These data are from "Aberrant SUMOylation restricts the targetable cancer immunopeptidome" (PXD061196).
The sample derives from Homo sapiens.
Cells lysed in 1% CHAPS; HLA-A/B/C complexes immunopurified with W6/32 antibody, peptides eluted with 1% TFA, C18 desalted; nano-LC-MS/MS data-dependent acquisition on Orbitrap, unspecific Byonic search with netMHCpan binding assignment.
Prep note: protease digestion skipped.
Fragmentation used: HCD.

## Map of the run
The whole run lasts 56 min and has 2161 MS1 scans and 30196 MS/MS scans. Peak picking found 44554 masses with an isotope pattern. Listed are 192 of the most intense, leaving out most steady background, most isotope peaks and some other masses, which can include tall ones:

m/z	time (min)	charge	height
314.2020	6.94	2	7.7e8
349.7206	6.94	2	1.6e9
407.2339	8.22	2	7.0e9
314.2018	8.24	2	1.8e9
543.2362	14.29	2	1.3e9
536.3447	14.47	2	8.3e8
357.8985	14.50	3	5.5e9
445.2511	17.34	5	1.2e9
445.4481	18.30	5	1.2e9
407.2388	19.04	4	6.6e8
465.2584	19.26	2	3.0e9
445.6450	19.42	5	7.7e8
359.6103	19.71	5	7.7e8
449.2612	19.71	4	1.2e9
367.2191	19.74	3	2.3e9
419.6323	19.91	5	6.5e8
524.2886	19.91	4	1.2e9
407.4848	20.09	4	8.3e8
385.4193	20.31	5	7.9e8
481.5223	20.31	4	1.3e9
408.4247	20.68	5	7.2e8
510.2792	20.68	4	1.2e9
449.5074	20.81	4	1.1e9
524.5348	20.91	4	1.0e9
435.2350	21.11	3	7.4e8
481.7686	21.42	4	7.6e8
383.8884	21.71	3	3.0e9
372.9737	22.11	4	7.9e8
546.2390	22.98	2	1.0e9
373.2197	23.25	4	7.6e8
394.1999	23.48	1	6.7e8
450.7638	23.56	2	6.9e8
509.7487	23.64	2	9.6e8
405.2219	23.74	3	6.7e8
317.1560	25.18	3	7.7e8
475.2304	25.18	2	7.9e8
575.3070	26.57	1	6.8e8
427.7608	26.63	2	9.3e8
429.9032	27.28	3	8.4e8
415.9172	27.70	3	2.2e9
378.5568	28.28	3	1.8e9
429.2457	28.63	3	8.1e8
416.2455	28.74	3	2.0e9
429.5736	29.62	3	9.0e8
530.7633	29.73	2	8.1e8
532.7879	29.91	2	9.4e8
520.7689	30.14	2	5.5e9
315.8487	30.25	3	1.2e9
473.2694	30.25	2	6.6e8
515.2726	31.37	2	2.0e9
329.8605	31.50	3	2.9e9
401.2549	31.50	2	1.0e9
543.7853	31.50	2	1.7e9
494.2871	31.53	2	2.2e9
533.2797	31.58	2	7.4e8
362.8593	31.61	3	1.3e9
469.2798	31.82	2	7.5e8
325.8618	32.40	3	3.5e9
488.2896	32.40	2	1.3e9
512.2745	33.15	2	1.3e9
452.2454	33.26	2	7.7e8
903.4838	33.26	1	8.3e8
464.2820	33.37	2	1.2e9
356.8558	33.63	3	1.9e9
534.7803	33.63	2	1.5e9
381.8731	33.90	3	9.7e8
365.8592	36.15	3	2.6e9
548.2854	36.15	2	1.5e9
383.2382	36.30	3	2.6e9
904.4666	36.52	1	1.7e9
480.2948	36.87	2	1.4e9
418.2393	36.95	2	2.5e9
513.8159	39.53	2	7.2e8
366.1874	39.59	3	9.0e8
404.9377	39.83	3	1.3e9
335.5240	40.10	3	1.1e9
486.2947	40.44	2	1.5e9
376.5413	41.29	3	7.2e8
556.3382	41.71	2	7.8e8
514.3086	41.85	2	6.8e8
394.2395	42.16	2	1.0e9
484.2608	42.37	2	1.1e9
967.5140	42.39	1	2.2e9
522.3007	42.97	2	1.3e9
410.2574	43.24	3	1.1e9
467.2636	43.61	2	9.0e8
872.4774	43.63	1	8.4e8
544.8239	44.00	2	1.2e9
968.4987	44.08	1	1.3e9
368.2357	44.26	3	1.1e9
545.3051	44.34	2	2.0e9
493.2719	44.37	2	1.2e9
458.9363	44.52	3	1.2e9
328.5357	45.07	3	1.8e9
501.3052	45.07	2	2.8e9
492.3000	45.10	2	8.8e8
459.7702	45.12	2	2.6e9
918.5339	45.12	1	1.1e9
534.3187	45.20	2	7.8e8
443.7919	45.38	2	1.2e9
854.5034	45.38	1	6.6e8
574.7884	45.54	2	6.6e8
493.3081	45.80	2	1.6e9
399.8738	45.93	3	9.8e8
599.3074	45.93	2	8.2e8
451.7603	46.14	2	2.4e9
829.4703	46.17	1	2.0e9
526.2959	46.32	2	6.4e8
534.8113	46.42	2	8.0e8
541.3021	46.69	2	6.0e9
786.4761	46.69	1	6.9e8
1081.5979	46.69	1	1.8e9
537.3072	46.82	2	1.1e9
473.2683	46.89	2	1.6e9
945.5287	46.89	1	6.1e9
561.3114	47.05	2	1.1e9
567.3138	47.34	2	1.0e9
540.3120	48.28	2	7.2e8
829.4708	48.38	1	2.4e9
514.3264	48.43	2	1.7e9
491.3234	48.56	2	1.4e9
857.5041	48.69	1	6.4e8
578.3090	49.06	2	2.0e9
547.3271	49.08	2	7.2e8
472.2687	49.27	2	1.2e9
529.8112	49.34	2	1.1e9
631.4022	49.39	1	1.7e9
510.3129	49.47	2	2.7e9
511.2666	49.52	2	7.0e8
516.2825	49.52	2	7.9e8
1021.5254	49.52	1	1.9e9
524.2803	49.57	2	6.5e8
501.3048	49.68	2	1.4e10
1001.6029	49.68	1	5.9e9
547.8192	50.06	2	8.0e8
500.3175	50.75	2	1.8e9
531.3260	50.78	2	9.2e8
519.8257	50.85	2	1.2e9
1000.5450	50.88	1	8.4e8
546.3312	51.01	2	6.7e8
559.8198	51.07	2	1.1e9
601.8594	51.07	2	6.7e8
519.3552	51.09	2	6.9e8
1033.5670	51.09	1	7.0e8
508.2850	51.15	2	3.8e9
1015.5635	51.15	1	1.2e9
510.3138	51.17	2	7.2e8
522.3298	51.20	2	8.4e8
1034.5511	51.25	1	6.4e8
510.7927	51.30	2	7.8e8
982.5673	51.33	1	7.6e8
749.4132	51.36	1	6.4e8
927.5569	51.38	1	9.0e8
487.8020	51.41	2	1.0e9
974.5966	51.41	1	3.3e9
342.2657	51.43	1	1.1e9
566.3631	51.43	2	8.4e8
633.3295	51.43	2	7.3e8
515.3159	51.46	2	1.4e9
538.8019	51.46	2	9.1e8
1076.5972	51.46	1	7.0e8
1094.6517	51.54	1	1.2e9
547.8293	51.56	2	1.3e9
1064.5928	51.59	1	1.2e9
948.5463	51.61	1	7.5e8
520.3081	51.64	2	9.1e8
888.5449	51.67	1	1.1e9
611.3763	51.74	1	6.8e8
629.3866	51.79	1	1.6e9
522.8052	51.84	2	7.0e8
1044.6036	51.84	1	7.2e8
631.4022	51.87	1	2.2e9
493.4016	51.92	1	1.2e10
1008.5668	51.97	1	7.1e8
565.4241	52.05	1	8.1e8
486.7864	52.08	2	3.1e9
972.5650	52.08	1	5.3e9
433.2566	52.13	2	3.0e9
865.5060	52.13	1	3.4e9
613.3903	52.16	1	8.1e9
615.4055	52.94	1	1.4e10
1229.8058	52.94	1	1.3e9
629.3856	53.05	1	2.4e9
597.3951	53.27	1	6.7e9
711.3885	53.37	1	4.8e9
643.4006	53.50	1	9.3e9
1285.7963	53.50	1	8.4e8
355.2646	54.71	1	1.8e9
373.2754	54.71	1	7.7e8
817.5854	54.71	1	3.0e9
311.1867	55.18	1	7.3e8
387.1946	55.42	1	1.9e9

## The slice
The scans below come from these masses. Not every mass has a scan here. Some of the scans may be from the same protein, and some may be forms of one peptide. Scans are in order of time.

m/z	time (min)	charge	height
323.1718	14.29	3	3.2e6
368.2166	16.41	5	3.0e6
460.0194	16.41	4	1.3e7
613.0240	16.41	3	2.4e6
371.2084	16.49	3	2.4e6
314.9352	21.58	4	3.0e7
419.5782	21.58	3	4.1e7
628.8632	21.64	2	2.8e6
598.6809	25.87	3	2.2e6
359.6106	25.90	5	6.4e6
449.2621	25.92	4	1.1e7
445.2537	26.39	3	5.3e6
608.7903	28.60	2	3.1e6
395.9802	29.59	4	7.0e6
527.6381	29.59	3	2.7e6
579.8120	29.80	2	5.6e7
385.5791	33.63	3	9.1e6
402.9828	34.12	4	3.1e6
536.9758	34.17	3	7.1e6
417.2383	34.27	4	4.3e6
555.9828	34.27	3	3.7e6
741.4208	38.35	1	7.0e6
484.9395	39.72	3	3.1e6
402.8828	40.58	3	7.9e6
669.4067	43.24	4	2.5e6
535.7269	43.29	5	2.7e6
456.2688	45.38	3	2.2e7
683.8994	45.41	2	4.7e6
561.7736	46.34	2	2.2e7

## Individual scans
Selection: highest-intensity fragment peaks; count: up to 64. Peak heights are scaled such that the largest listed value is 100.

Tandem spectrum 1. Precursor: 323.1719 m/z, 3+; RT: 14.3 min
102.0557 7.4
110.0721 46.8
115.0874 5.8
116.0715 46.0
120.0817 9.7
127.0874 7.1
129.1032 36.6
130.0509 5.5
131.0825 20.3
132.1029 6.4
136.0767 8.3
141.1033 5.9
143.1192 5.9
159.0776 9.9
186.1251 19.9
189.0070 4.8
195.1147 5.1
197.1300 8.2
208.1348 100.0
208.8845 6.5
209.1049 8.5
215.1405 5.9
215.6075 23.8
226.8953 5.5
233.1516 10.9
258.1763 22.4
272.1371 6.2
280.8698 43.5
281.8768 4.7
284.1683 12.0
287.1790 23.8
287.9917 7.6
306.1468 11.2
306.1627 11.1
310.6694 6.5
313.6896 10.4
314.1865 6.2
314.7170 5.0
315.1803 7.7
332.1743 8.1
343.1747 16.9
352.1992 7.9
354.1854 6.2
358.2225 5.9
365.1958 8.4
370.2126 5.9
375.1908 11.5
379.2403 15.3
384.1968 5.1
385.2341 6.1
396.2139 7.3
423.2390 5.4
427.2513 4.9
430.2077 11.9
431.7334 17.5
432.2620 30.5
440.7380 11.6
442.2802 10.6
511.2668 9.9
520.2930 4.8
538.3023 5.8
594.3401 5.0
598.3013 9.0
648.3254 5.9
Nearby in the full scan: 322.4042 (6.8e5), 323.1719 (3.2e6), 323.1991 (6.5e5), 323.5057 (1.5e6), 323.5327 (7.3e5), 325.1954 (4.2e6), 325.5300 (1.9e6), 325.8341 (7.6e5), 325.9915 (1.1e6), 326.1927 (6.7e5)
Top candidate: SARDPAHTI (0.99)
Source protein: Protein WWC3 (WWC3, Q9ULE0)
Interpreted peaks:
- y1, 132.1029
- y2, 233.1516
- y3, 370.2126
- y5, 538.3023
- y8^2, 440.7380
- b2, 159.0776
- b3, 315.1803
- b4, 430.2077
- b4^2, 215.6075
- b6, 598.3013
- y2-H2O, 215.1405
- y3-H2O, 352.1992
- y4-H2O, 423.2390
- y5-H2O, 520.2930
- y7-H2O^2, 396.2139
- y8-H2O^2, 431.7334
- a2, 131.0825
- internal-ARD, 343.1747
- H immonium, 110.0721

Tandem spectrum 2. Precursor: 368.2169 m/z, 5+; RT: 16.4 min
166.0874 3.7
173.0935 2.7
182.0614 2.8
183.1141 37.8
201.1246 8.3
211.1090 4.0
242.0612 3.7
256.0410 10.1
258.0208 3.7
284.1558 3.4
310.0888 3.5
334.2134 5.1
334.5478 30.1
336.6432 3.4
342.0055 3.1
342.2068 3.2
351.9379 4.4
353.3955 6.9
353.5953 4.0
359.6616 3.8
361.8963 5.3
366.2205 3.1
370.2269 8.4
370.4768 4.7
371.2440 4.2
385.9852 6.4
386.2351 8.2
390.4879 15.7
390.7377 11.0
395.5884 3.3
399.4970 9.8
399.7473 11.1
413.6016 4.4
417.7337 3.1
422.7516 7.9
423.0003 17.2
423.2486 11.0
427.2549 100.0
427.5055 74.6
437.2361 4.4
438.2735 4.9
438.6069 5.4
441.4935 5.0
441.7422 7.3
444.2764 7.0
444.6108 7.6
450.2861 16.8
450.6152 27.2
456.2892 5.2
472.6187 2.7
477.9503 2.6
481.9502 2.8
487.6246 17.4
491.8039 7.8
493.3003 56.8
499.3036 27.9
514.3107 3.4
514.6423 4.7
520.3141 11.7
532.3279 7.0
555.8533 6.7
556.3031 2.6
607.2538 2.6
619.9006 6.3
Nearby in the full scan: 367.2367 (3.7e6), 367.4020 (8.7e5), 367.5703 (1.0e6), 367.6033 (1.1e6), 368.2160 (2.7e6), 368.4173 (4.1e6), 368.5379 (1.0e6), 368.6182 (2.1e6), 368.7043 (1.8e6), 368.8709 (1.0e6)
Top candidate: [Acetyl]-AEVEQKKKRTFRKF (0.90)
Source protein: Small ribosomal subunit protein uS19 (RPS15, P62841)
Interpreted peaks:
- y1, 166.0874
- y3, 450.2861
- y7^2, 491.8039
- y8^2, 555.8533
- y9^2, 619.9006
- y9^3, 413.6016
- y10^3, 456.2892
- y11^3, 499.3036
- y12^3, 532.3279

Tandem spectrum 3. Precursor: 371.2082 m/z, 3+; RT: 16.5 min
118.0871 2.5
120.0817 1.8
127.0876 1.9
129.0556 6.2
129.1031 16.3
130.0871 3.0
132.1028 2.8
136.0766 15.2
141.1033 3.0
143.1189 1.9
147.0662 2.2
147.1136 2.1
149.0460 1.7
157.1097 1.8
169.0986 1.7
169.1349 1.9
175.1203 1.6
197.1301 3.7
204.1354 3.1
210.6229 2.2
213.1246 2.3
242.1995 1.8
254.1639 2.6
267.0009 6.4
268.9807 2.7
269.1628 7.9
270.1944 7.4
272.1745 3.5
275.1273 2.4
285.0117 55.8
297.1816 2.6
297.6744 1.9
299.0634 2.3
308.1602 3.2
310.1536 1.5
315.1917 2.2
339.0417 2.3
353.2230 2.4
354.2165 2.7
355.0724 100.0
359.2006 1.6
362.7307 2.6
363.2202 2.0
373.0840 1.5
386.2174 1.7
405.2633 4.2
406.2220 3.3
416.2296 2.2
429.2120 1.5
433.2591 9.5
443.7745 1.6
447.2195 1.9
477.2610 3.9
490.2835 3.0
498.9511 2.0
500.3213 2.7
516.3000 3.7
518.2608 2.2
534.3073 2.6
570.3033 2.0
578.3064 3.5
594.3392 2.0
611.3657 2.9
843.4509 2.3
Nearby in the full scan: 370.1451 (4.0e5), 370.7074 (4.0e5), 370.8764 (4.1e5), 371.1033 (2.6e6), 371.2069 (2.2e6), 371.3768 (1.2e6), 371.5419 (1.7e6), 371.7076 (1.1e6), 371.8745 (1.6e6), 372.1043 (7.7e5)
Top candidate: RLYTTAHHL (0.99)
Source protein: Zinc finger protein 76 (ZNF76, P36508)
Interpreted peaks:
- y1, 132.1028
- y2, 269.1628
- y3, 406.2220
- y4, 477.2610
- y5, 578.3064
- b2, 270.1944
- b3, 433.2591
- b4, 534.3073
- b7, 843.4509
- b2-NH3^2, 127.0876
- b3-NH3, 416.2296
- b4-H2O, 516.3000
- a2, 242.1995
- a3, 405.2633
- internal-TAH, 310.1536
- Y immonium, 136.0766

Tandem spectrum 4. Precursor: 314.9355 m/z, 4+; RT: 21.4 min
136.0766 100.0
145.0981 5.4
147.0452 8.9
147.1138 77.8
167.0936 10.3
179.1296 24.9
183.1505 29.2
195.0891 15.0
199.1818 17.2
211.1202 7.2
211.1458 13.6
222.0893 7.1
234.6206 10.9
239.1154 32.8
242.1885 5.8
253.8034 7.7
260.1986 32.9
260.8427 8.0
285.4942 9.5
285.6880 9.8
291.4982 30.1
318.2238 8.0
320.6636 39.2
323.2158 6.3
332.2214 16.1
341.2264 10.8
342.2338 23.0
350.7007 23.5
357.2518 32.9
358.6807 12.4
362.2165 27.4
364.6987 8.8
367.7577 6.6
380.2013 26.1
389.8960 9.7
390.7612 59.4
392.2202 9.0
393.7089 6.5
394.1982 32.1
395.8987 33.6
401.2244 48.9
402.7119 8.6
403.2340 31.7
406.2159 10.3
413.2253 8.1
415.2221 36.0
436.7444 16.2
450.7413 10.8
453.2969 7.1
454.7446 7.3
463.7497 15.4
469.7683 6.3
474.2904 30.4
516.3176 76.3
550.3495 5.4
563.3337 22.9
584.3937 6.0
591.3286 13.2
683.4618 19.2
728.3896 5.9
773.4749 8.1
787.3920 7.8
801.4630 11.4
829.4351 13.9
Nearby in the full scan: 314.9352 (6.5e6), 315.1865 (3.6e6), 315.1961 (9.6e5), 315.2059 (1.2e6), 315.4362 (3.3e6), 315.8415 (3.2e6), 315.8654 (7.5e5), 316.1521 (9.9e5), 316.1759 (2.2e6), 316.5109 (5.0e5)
Top candidate: ATHSSRFIPLK (0.99)
Source protein: Small ribosomal subunit protein uS19 (RPS15, P62841)
Interpreted peaks:
- y1, 147.1138
- y2, 260.1986
- y3, 357.2518
- y3^2, 179.1296
- y8^2, 474.2904
- y9^3, 362.2165
- y10^3, 395.8987
- b6^2, 320.6636
- b7, 787.3920
- b7^2, 394.1982
- b8^2, 450.7413
- y2-H2O, 242.1885
- a2, 145.0981

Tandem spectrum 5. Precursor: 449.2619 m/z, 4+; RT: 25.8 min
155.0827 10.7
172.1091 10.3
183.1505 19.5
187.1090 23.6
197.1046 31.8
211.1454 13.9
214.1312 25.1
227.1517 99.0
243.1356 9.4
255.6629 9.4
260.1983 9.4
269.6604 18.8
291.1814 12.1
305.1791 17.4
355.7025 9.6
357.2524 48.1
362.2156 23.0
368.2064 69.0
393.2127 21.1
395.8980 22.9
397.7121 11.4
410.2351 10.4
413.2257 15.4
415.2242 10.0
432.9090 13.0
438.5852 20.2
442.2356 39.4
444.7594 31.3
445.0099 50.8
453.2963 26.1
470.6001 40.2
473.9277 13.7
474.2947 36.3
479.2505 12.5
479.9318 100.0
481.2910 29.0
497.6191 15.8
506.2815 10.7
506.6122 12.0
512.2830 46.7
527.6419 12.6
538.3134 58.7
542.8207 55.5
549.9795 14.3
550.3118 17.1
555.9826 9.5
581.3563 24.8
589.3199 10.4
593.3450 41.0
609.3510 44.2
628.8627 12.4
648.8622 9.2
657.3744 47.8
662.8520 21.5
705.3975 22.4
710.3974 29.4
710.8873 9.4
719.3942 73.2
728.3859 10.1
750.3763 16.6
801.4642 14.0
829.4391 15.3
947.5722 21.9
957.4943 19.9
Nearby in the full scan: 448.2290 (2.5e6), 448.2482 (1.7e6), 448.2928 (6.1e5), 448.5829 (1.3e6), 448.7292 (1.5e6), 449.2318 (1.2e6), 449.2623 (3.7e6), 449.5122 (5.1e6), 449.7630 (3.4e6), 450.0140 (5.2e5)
Relative to scan 4, the neutral mass is about 537.31 Da heavier. The peaks in common include scan 4's y2, y3, y8^2, y9^3 and y10^3. Shifted by that mass, divided by the ion's charge: scan 4's b6^2 to 589.3199 (b12^2 here), b7^2 to 662.8520 (b13^2 here), b8^2 to 719.3942 (b14^2 here).
Top candidate: GRPGIGATHSSRFIPLK (0.99)
Source protein: Small ribosomal subunit protein uS19 (RPS15, P62841)
Interpreted peaks:
- y2, 260.1983
- y3, 357.2524
- y8, 947.5722
- y8^2, 474.2947
- y9^2, 542.8207
- y9^3, 362.2156
- y10^2, 593.3450
- y10^3, 395.8980
- y11^2, 628.8627
- y12^2, 657.3744
- y12^3, 438.5852
- y15^3, 527.6419
- b2, 214.1312
- b4, 368.2064
- b5, 481.2910
- b6, 538.3134
- b6^2, 269.6604
- b7, 609.3510
- b7^2, 305.1791
- b8, 710.3974
- b8^2, 355.7025
- b12^2, 589.3199
- b12^3, 393.2127
- b13^2, 662.8520
- b13^3, 442.2356
- b14^2, 719.3942
- b14^3, 479.9318
- b15^3, 512.2830
- b16^3, 549.9795
- y12-NH3^2, 648.8622
- y13-NH3^2, 705.3975
- b2-NH3, 197.1046
- b9-H2O^2, 415.2242
- b14-NH3^2, 710.8873
- a5, 453.2963
- a7, 581.3563
- prec-H2O^4, 444.7594
- prec-NH3^4, 445.0099
- internal-PG, 155.0827
- internal-IP-CO, 183.1505
- internal-IP, 211.1454
- b16^3+i, 550.3118

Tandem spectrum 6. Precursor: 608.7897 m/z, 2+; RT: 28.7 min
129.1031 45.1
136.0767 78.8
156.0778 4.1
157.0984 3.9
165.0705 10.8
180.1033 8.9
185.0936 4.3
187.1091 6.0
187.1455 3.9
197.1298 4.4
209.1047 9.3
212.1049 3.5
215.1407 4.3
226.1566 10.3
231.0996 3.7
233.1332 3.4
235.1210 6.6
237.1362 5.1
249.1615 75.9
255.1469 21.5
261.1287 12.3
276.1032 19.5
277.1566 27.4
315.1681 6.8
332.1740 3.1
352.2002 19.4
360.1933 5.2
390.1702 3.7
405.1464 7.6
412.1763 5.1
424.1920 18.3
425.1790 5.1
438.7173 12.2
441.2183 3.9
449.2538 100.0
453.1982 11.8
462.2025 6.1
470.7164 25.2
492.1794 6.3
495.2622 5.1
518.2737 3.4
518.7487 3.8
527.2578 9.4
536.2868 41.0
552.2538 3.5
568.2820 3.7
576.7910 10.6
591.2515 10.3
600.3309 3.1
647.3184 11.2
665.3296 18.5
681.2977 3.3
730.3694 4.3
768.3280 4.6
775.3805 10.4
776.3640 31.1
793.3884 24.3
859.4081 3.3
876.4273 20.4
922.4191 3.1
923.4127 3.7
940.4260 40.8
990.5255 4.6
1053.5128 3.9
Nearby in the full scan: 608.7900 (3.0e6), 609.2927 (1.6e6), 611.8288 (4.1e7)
Top candidate: YLM[Oxidation]QESPPHV (0.99)
Source protein: DNA topoisomerase 2-binding protein 1 (TOPBP1, Q92547)
Interpreted peaks:
- y2, 255.1469
- y3, 352.2002
- y4, 449.2538
- y5, 536.2868
- y6, 665.3296
- y7, 793.3884
- y8, 940.4260
- y8^2, 470.7164
- y9, 1053.5128
- y9^2, 527.2578
- b2, 277.1566
- b3, 424.1920
- b4, 552.2538
- b5, 681.2977
- b6, 768.3280
- y2-H2O, 237.1362
- y5-H2O, 518.2737
- y6-H2O, 647.3184
- y7-H2O, 775.3805
- y7-NH3, 776.3640
- y8-CH4SO, 876.4273
- y8-H2O, 922.4191
- y8-CH4SO^2, 438.7173
- y8-NH3^2, 462.2025
- y9-CH4SO^2, 495.2622
- y9-NH3^2, 518.7487
- b3-CH4SO, 360.1933
- a2, 249.1615
- prec-CH4SO^2, 576.7910
- internal-SP-CO, 157.0984
- internal-SP, 185.0936
- internal-LM[Oxidation]-CO, 233.1332
- internal-PH, 235.1210
- internal-LM[Oxidation], 261.1287
- internal-M[Oxidation]Q, 276.1032
- internal-PPH, 332.1740
- internal-M[Oxidation]QE, 405.1464
- internal-M[Oxidation]QES, 492.1794
- Y immonium, 136.0767

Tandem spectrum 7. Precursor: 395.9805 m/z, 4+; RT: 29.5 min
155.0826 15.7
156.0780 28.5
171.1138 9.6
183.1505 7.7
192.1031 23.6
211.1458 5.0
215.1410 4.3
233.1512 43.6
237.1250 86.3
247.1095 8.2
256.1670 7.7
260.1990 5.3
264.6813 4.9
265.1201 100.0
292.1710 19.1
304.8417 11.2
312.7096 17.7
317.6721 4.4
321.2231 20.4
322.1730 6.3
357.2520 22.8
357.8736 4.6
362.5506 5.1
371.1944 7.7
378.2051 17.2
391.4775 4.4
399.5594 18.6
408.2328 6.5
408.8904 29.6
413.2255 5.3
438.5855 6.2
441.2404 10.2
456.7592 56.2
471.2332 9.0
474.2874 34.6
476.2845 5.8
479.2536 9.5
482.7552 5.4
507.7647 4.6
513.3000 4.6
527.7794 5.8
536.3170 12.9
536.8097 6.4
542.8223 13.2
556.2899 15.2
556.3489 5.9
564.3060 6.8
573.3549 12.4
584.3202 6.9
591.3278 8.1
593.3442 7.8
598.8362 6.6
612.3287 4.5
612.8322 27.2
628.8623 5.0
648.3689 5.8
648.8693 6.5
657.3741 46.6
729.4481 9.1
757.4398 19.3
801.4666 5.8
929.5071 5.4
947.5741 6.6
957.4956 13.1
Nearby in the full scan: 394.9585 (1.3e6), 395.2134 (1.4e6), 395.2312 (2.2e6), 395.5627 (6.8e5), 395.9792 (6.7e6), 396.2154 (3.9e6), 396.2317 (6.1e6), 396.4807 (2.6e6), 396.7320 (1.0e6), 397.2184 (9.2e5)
Compared with scan 5, the neutral mass is about 213.13 Da lighter. The peaks in common include that scan's y3, y8, y8^2, y9^2, y10^2, y11^2, y12^2 and y12^3. Shifted by that mass, divided by the ion's charge: that scan's b4 to 155.0826 (b2 here), b12^2 to 482.7552 (b10^2 here), b12^3 to 322.1730 (b10^3 here), b13^2 to 556.2899 (b11^2 here), b13^3 to 371.1944 (b11^3 here).
Top candidate: PGIGATHSSRFIPLK (0.99)
Source protein: Small ribosomal subunit protein uS19 (RPS15, P62841)
Interpreted peaks:
- y2, 260.1990
- y3, 357.2520
- y8, 947.5741
- y8^2, 474.2874
- y9^2, 542.8223
- y10^2, 593.3442
- y11^2, 628.8623
- y12^2, 657.3741
- y12^3, 438.5855
- y13^3, 476.2845
- b2, 155.0826
- b7^2, 317.6721
- b10^2, 482.7552
- b10^3, 322.1730
- b11^2, 556.2899
- b11^3, 371.1944
- b12^2, 612.8322
- b12^3, 408.8904
- b13^3, 441.2404
- y12-H2O^2, 648.3689
- prec-H2O^4, 391.4775
- y12-H2O^2+i, 648.8693

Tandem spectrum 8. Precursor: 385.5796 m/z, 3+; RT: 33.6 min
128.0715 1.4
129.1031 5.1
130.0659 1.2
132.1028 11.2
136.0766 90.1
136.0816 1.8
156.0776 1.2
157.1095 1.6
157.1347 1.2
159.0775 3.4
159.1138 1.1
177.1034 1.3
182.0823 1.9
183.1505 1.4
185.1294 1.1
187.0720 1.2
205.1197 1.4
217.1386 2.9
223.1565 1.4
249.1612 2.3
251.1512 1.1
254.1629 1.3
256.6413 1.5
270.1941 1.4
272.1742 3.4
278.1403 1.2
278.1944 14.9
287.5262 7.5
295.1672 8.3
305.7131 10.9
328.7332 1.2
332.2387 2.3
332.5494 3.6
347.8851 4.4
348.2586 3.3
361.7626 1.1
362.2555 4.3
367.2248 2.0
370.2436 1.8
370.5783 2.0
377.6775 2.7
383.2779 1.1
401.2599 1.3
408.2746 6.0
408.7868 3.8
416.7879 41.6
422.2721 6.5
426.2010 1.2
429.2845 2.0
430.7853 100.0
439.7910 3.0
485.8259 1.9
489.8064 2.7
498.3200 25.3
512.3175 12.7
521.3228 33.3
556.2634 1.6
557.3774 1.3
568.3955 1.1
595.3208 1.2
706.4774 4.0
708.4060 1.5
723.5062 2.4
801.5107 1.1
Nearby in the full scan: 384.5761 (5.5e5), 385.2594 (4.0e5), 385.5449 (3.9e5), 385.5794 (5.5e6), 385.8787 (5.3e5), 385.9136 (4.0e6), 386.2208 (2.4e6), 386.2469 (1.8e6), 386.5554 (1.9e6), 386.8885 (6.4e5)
Top candidate: RLLARLHYI (0.99)
Source protein: Clustered mitochondria protein homolog (CLUH, O75153)
Interpreted peaks:
- y1, 132.1028
- y2, 295.1672
- b2, 270.1941
- b3, 383.2779
- b5^2, 305.7131
- b6, 723.5062
- b6^2, 362.2555
- b7^2, 430.7853
- b8^2, 512.3175
- b6-NH3, 706.4774
- b7-NH3^2, 422.2721
- internal-LA-CO, 157.1347
- internal-LA, 185.1294
- internal-LH-CO, 223.1565
- internal-LH, 251.1512
- Y immonium, 136.0766

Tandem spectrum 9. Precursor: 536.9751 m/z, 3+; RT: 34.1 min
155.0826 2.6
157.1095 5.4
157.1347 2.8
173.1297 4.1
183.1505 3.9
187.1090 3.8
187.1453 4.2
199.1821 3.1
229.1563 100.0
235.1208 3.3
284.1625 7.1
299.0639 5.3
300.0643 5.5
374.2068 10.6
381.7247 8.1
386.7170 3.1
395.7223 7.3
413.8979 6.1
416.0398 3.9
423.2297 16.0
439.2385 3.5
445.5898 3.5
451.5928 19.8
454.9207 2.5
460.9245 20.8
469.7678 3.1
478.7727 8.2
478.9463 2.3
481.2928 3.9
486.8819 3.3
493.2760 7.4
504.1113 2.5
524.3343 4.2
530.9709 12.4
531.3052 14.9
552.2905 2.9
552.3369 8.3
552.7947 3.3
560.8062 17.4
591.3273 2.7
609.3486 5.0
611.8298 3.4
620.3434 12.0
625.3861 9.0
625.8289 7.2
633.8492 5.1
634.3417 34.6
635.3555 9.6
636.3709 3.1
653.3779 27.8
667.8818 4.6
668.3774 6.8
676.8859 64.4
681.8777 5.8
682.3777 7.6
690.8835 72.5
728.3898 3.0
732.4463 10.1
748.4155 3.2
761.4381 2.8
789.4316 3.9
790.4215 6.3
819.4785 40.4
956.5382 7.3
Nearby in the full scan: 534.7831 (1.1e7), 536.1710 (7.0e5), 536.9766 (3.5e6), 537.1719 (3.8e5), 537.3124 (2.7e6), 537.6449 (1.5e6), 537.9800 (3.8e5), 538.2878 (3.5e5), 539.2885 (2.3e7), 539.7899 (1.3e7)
Top candidate: RPGIGATHSSRFIPL (0.99)
Source protein: Small ribosomal subunit protein uS19 (RPS15, P62841)
Interpreted peaks:
- y2, 229.1563
- y6, 732.4463
- y7, 819.4785
- y8, 956.5382
- y8^2, 478.7727
- b5, 481.2928
- b7, 653.3779
- b8^2, 395.7223
- b9^2, 439.2385
- b11^2, 560.8062
- b12^2, 634.3417
- b13^2, 690.8835
- y8-H2O^2, 469.7678
- b8-H2O^2, 386.7170
- b11-NH3^2, 552.2905
- b12-NH3^2, 625.8289
- b13-H2O^2, 681.8777
- a7, 625.3861
- prec-H2O^3, 530.9709
- internal-PG, 155.0826
- prec-H2O^3+i, 531.3052
- b11-NH3^2+i, 552.7947
- b13-H2O^2+i, 682.3777

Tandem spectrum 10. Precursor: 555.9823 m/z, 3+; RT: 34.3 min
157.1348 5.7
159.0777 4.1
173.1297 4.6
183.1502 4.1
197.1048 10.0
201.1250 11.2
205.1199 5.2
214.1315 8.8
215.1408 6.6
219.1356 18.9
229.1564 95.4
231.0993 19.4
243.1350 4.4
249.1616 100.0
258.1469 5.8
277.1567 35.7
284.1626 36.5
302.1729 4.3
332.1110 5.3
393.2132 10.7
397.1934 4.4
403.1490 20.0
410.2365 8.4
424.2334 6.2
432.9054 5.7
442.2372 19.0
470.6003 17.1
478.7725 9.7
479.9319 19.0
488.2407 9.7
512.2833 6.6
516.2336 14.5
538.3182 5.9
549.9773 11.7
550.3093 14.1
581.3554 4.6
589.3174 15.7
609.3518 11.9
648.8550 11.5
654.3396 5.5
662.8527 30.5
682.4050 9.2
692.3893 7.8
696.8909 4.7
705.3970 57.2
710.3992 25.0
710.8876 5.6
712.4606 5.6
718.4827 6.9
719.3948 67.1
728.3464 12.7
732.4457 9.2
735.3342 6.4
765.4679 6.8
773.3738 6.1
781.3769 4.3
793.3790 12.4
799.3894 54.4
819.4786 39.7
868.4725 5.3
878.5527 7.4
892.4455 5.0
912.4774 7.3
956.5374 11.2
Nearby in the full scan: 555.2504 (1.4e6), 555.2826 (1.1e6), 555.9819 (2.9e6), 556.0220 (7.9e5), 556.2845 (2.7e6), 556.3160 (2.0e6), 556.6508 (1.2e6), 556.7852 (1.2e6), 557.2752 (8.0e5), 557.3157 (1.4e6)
Against scan 9, the neutral mass is about 57.02 Da heavier. The peaks in common include scan 9's y2, y6, y7, y8 and y8^2. Shifted by that mass, divided by the ion's charge: that scan's b5 to 538.3182 (b6 here), b7 to 710.3992 (b8 here), b8^2 to 424.2334 (b9^2 here), b11^2 to 589.3174 (b12^2 here), b12^2 to 662.8527 (b13^2 here).
Top candidate: GRPGIGATHSSRFIPL (0.99)
Source protein: Small ribosomal subunit protein uS19 (RPS15, P62841)
Interpreted peaks:
- y2, 229.1564
- y6, 732.4457
- y7, 819.4786
- y8, 956.5374
- y8^2, 478.7725
- b2, 214.1315
- b6, 538.3182
- b7, 609.3518
- b8, 710.3992
- b9^2, 424.2334
- b12^2, 589.3174
- b13^2, 662.8527
- b14^2, 719.3948
- b2-NH3, 197.1048
- b8-H2O, 692.3893
- b13-NH3^2, 654.3396
- b14-NH3^2, 710.8876
- a7, 581.3554
- a8, 682.4050
- prec-H2O^3, 549.9773
- prec-NH3^3, 550.3093

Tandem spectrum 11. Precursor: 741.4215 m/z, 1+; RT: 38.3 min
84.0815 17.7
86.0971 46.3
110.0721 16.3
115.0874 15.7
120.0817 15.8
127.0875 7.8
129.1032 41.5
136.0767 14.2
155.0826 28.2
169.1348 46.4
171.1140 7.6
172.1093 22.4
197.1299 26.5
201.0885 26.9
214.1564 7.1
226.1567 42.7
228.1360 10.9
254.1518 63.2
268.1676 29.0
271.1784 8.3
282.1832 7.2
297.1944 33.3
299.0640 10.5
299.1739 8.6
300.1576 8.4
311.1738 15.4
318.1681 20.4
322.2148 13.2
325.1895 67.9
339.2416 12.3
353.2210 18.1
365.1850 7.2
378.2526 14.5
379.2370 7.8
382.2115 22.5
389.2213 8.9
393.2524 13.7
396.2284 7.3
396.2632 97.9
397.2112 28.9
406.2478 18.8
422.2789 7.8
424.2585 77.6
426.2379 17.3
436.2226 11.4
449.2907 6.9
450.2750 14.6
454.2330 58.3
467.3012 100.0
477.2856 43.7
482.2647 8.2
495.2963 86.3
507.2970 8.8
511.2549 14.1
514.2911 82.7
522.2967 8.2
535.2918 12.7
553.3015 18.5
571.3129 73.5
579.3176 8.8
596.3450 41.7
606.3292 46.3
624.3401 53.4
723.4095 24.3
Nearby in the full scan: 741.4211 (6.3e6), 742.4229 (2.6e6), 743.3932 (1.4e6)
Top candidate: GLGPVAEV (0.99)
Source protein: Cdc42 effector protein 1 (CDC42EP1, Q00587)
Interpreted peaks:
- y3, 318.1681
- y5, 514.2911
- y6, 571.3129
- b2, 171.1140
- b3, 228.1360
- b4, 325.1895
- b5, 424.2585
- b6, 495.2963
- b7, 624.3401
- y3-H2O, 300.1576
- y6-H2O, 553.3015
- b5-H2O, 406.2478
- b6-H2O, 477.2856
- b7-H2O, 606.3292
- a4, 297.1944
- a5, 396.2632
- a6, 467.3012
- a7, 596.3450
- prec-H2O, 723.4095
- internal-GPV, 254.1518
- internal-LGP, 268.1676
- internal-PVAE, 397.2112
- L/I immonium, 86.0971

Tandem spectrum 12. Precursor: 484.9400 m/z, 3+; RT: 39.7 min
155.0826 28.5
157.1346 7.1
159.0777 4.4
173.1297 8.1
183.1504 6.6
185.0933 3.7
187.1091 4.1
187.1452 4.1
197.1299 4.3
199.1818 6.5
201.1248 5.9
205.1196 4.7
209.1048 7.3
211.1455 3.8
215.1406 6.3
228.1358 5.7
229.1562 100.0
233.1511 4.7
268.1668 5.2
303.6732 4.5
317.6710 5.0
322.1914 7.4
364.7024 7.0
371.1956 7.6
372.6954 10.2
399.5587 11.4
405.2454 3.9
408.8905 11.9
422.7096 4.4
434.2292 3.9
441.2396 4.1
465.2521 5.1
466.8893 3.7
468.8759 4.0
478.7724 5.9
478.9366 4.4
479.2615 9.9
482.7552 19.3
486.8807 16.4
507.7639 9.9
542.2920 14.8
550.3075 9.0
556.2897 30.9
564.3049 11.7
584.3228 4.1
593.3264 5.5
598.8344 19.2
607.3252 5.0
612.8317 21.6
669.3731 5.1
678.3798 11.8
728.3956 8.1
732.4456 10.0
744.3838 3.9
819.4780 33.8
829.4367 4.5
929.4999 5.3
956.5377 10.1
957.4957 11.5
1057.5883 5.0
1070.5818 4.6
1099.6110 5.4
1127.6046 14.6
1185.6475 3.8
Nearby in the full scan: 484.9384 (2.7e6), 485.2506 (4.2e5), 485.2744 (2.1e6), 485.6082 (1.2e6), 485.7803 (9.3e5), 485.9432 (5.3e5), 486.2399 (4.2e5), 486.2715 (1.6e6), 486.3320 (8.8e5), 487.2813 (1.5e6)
Relative to scan 7, this peptide measures about 128.09 Da lighter. Shared peaks include scan 7's b2, b7^2, b10^2, b11^2 and b12^2. Moved by the same mass, divided by the ion's charge: scan 7's y3 to 229.1562 (y2 here), y8 to 819.4780 (y7 here), y9^2 to 478.7724 (y8^2 here), y12^2 to 593.3264 (y11^2 here).
Top candidate: PGIGATHSSRFIPL (0.99)
Source protein: Small ribosomal subunit protein uS19 (RPS15, P62841)
Interpreted peaks:
- y2, 229.1562
- y6, 732.4456
- y7, 819.4780
- y8, 956.5377
- y8^2, 478.7724
- y9, 1057.5883
- y11, 1185.6475
- y11^2, 593.3264
- y13^2, 678.3798
- b2, 155.0826
- b3, 268.1668
- b7^2, 317.6710
- b10^2, 482.7552
- b11^2, 556.2897
- b12^2, 612.8317
- y2-H2O, 211.1455
- y11-H2O^2, 584.3228
- y13-H2O^2, 669.3731
- prec-H2O^3, 478.9366
- prec-NH3^3, 479.2615
- internal-GIG, 228.1358

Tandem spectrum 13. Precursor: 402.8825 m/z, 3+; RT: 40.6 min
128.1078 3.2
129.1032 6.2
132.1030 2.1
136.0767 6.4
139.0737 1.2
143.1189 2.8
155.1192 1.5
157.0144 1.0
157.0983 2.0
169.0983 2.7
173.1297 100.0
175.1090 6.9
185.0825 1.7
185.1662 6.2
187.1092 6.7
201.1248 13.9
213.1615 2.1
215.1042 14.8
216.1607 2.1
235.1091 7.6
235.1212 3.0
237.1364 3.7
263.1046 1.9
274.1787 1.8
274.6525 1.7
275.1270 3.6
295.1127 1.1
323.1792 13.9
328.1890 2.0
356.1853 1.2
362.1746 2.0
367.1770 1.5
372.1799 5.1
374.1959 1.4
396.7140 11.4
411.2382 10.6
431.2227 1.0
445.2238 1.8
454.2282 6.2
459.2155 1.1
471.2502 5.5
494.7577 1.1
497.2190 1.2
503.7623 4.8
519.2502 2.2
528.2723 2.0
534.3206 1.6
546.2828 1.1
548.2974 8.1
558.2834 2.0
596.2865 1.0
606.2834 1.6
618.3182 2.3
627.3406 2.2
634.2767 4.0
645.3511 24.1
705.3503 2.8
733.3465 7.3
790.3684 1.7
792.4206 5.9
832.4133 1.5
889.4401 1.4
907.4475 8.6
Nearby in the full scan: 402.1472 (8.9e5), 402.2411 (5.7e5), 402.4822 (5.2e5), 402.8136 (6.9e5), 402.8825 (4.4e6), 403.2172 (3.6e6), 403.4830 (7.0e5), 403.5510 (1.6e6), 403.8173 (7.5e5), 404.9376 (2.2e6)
Top candidate: SLVDFPHHVGV (0.99)
Source protein: Protein WWC3 (WWC3, Q9ULE0)
Interpreted peaks:
- y2, 175.1090
- y3, 274.1787
- y4, 411.2382
- y5, 548.2974
- y5^2, 274.6525
- y6, 645.3511
- y6^2, 323.1792
- y7, 792.4206
- y7^2, 396.7140
- y8, 907.4475
- y8^2, 454.2282
- y9^2, 503.7623
- b2, 201.1248
- y2-H2O, 157.0983
- y8-H2O, 889.4401
- y8-H2O^2, 445.2238
- y9-H2O^2, 494.7577
- a2, 173.1297
- internal-LV-CO, 185.1662
- internal-VD-CO, 187.1092
- internal-LV, 213.1615
- internal-VD, 215.1042
- internal-DF-CO, 235.1091
- internal-PH, 235.1212
- internal-HV, 237.1364
- internal-DF, 263.1046
- internal-HH, 275.1270
- internal-LVD, 328.1890
- internal-VDF, 362.1746
- internal-PHH, 372.1799
- internal-HHV, 374.1959
- internal-PHHV, 471.2502
- internal-DFPH, 497.2190
- internal-FPHH, 519.2502
- internal-PHHVG, 528.2723

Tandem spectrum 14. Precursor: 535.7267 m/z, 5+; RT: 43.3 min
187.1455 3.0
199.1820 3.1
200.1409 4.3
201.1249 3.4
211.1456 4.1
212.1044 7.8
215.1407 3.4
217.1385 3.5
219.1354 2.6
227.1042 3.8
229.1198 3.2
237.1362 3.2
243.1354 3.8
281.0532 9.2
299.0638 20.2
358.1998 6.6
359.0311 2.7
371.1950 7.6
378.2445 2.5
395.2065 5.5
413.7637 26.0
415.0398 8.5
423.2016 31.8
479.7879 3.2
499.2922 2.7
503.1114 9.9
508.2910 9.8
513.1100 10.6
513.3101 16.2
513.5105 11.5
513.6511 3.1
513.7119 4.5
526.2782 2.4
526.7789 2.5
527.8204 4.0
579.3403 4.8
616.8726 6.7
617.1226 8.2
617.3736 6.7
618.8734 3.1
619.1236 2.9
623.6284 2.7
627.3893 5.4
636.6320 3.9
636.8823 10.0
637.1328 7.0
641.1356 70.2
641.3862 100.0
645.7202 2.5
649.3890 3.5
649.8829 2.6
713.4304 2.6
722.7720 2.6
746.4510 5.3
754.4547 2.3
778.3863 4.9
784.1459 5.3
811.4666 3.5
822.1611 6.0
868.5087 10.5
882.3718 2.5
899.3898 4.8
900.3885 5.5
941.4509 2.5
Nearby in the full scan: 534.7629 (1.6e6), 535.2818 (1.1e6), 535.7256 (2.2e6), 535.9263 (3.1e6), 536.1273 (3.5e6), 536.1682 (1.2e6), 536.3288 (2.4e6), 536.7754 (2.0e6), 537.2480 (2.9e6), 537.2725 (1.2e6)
Top candidate: IPNLAKKLEEIKKDLDAKKKPPSA (0.99)
Source protein: Short transmembrane mitochondrial protein 1 (STMP1, E0CX11)
Interpreted peaks:
- y4, 371.1950
- y5, 499.2922
- y6, 627.3893
- y7^2, 378.2445
- y8^2, 413.7637
- y10^2, 527.8204
- y13^2, 713.4304
- y14^3, 513.6511
- y19^3, 722.7720
- y20^3, 746.4510
- y21^3, 784.1459
- y22^3, 822.1611
- y23^5, 513.1100
- b2, 211.1456
- b11-NH3^2, 616.8726
- y23^5+i, 513.3101
- y23^5+2i, 513.5105
- y23^5+3i, 513.7119
- b11-NH3^2+i, 617.3736

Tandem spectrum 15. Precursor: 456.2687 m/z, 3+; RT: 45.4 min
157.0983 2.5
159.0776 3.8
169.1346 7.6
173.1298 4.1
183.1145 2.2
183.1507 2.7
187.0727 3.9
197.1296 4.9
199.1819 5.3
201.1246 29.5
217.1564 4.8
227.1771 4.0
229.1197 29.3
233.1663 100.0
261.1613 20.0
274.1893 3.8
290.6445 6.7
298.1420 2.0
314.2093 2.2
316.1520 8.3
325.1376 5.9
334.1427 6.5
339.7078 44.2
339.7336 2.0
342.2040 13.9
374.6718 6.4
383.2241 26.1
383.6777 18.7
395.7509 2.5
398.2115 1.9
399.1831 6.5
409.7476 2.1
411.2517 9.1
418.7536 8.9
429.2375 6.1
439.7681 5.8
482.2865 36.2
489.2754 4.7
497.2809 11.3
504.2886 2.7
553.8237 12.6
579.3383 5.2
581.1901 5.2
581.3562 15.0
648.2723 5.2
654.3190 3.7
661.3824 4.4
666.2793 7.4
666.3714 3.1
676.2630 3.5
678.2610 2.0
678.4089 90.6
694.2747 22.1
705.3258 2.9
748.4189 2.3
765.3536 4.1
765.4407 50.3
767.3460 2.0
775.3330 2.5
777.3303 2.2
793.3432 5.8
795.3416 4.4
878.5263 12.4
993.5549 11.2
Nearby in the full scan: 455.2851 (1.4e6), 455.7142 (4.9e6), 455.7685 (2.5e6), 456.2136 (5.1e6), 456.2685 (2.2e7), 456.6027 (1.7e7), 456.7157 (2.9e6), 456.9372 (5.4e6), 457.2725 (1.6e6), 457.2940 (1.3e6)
Top candidate: FILDISPVAHRV (0.99)
Source protein: Membrane progestin receptor beta (PAQR8, Q8TEZ7)
Interpreted peaks:
- y2, 274.1893
- y3, 411.2517
- y4, 482.2865
- y5, 581.3562
- y6, 678.4089
- y6^2, 339.7078
- y7, 765.4407
- y7^2, 383.2241
- y8, 878.5263
- y8^2, 439.7681
- y9, 993.5549
- y9^2, 497.2809
- y10^2, 553.8237
- b2, 261.1613
- b4, 489.2754
- y6-NH3, 661.3824
- y7-NH3, 748.4189
- a2, 233.1663
- internal-PV-CO, 169.1346
- internal-IS-CO, 173.1298
- internal-IS-H2O, 183.1145
- internal-PV, 197.1296
- internal-IL-CO, 199.1819
- internal-IS, 201.1246
- internal-IL, 227.1771
- internal-LD, 229.1197
- internal-DIS-H2O, 298.1420
- internal-DIS, 316.1520
- internal-ILD, 342.2040
- internal-LDIS, 429.2375

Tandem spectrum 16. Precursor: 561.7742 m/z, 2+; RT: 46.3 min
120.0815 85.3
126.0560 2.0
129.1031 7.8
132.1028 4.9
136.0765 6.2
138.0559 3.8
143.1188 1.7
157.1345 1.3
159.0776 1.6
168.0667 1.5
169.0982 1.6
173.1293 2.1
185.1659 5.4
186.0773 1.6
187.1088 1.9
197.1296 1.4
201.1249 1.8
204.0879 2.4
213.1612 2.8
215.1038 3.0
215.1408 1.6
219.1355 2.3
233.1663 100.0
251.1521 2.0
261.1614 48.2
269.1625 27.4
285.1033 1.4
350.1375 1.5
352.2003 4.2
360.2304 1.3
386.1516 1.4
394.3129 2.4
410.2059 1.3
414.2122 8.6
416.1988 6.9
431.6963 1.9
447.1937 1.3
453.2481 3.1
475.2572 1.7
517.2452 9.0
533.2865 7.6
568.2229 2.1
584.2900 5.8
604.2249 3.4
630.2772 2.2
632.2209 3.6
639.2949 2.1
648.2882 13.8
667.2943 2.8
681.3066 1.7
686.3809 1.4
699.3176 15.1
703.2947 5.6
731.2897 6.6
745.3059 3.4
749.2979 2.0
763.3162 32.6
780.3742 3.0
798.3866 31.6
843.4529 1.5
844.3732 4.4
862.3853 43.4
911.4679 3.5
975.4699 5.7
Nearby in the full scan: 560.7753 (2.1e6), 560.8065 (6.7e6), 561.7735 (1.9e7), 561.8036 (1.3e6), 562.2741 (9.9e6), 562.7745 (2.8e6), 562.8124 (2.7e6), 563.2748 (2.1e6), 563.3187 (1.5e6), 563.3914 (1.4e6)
Top candidate: FLVDMTM[Oxidation]HL (0.99)
Source protein: General transcription factor II-I repeat domain-containing protein 2A (GTF2IRD2, Q86UP8) (or a close relative)
Interpreted peaks:
- y1, 132.1028
- y2, 269.1625
- y3, 416.1988
- y4, 517.2452
- y5, 648.2882
- y6, 763.3162
- y7, 862.3853
- y7^2, 431.6963
- y8, 975.4699
- b2, 261.1614
- b3, 360.2304
- b4, 475.2572
- y2-H2O, 251.1521
- y3-CH4SO, 352.2003
- y4-CH4SO, 453.2481
- y5-CH4SO, 584.2900
- y5-H2O, 630.2772
- y6-CH4SO, 699.3176
- y6-H2O, 745.3059
- y7-CH4SO, 798.3866
- y7-H2O, 844.3732
- y8-CH4SO, 911.4679
- a2, 233.1663
- internal-LV-CO, 185.1659
- internal-VD-CO, 187.1088
- internal-LV, 213.1612
- internal-VD, 215.1038
- internal-M[Oxidation]H, 285.1033
- internal-TM[Oxidation]H, 386.1516
- internal-VDMT, 447.1937
- F immonium, 120.0815

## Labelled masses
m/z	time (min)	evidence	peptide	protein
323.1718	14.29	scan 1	SARDPAHTI	WWC3
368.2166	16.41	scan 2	[Acetyl]-AEVEQKKKRTFRKF	RPS15
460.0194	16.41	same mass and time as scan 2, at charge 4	[Acetyl]-AEVEQKKKRTFRKF	RPS15
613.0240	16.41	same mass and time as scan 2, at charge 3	[Acetyl]-AEVEQKKKRTFRKF	RPS15
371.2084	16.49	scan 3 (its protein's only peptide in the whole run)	RLYTTAHHL	ZNF76 (rests on one peptide)
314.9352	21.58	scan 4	ATHSSRFIPLK	RPS15
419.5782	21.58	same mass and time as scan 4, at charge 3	ATHSSRFIPLK	RPS15
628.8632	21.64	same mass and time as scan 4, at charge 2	ATHSSRFIPLK	RPS15
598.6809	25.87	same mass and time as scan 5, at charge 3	GRPGIGATHSSRFIPLK	RPS15
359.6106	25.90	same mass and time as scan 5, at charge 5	GRPGIGATHSSRFIPLK	RPS15
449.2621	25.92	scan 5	GRPGIGATHSSRFIPLK	RPS15
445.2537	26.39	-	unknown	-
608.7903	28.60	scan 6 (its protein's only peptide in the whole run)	YLM[Oxidation]QESPPHV	TOPBP1 (rests on one peptide)
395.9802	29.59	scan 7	PGIGATHSSRFIPLK	RPS15
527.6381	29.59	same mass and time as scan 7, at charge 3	PGIGATHSSRFIPLK	RPS15
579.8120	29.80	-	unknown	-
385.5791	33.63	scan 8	RLLARLHYI	CLUH
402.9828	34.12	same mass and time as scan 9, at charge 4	RPGIGATHSSRFIPL	RPS15
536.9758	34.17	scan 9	RPGIGATHSSRFIPL	RPS15
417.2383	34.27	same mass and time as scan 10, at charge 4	GRPGIGATHSSRFIPL	RPS15
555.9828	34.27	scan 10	GRPGIGATHSSRFIPL	RPS15
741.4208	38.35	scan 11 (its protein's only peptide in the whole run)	GLGPVAEV	CDC42EP1 (rests on one peptide)
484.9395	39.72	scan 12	PGIGATHSSRFIPL	RPS15
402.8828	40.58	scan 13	SLVDFPHHVGV	WWC3
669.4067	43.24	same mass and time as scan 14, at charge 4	IPNLAKKLEEIKKDLDAKKKPPSA	STMP1
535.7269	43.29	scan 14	IPNLAKKLEEIKKDLDAKKKPPSA	STMP1
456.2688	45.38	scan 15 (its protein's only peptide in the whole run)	FILDISPVAHRV	PAQR8 (rests on one peptide)
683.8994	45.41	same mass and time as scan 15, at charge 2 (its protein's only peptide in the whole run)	FILDISPVAHRV	PAQR8 (rests on one peptide)
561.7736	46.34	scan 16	FLVDMTM[Oxidation]HL	GTF2IRD2 (or a close relative)

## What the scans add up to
- Scans 1 and 13: 2 peptides of Protein WWC3 (WWC3, Q9ULE0). These scans cover residues 311-321 and 870-878 of its 1216 residues.
- Scans 2, 4, 5, 7, 9, 10 and 12: 7 peptides of Small ribosomal subunit protein uS19 (RPS15, P62841). These scans cover residues 2-15 and 129-145 of its 145 residues.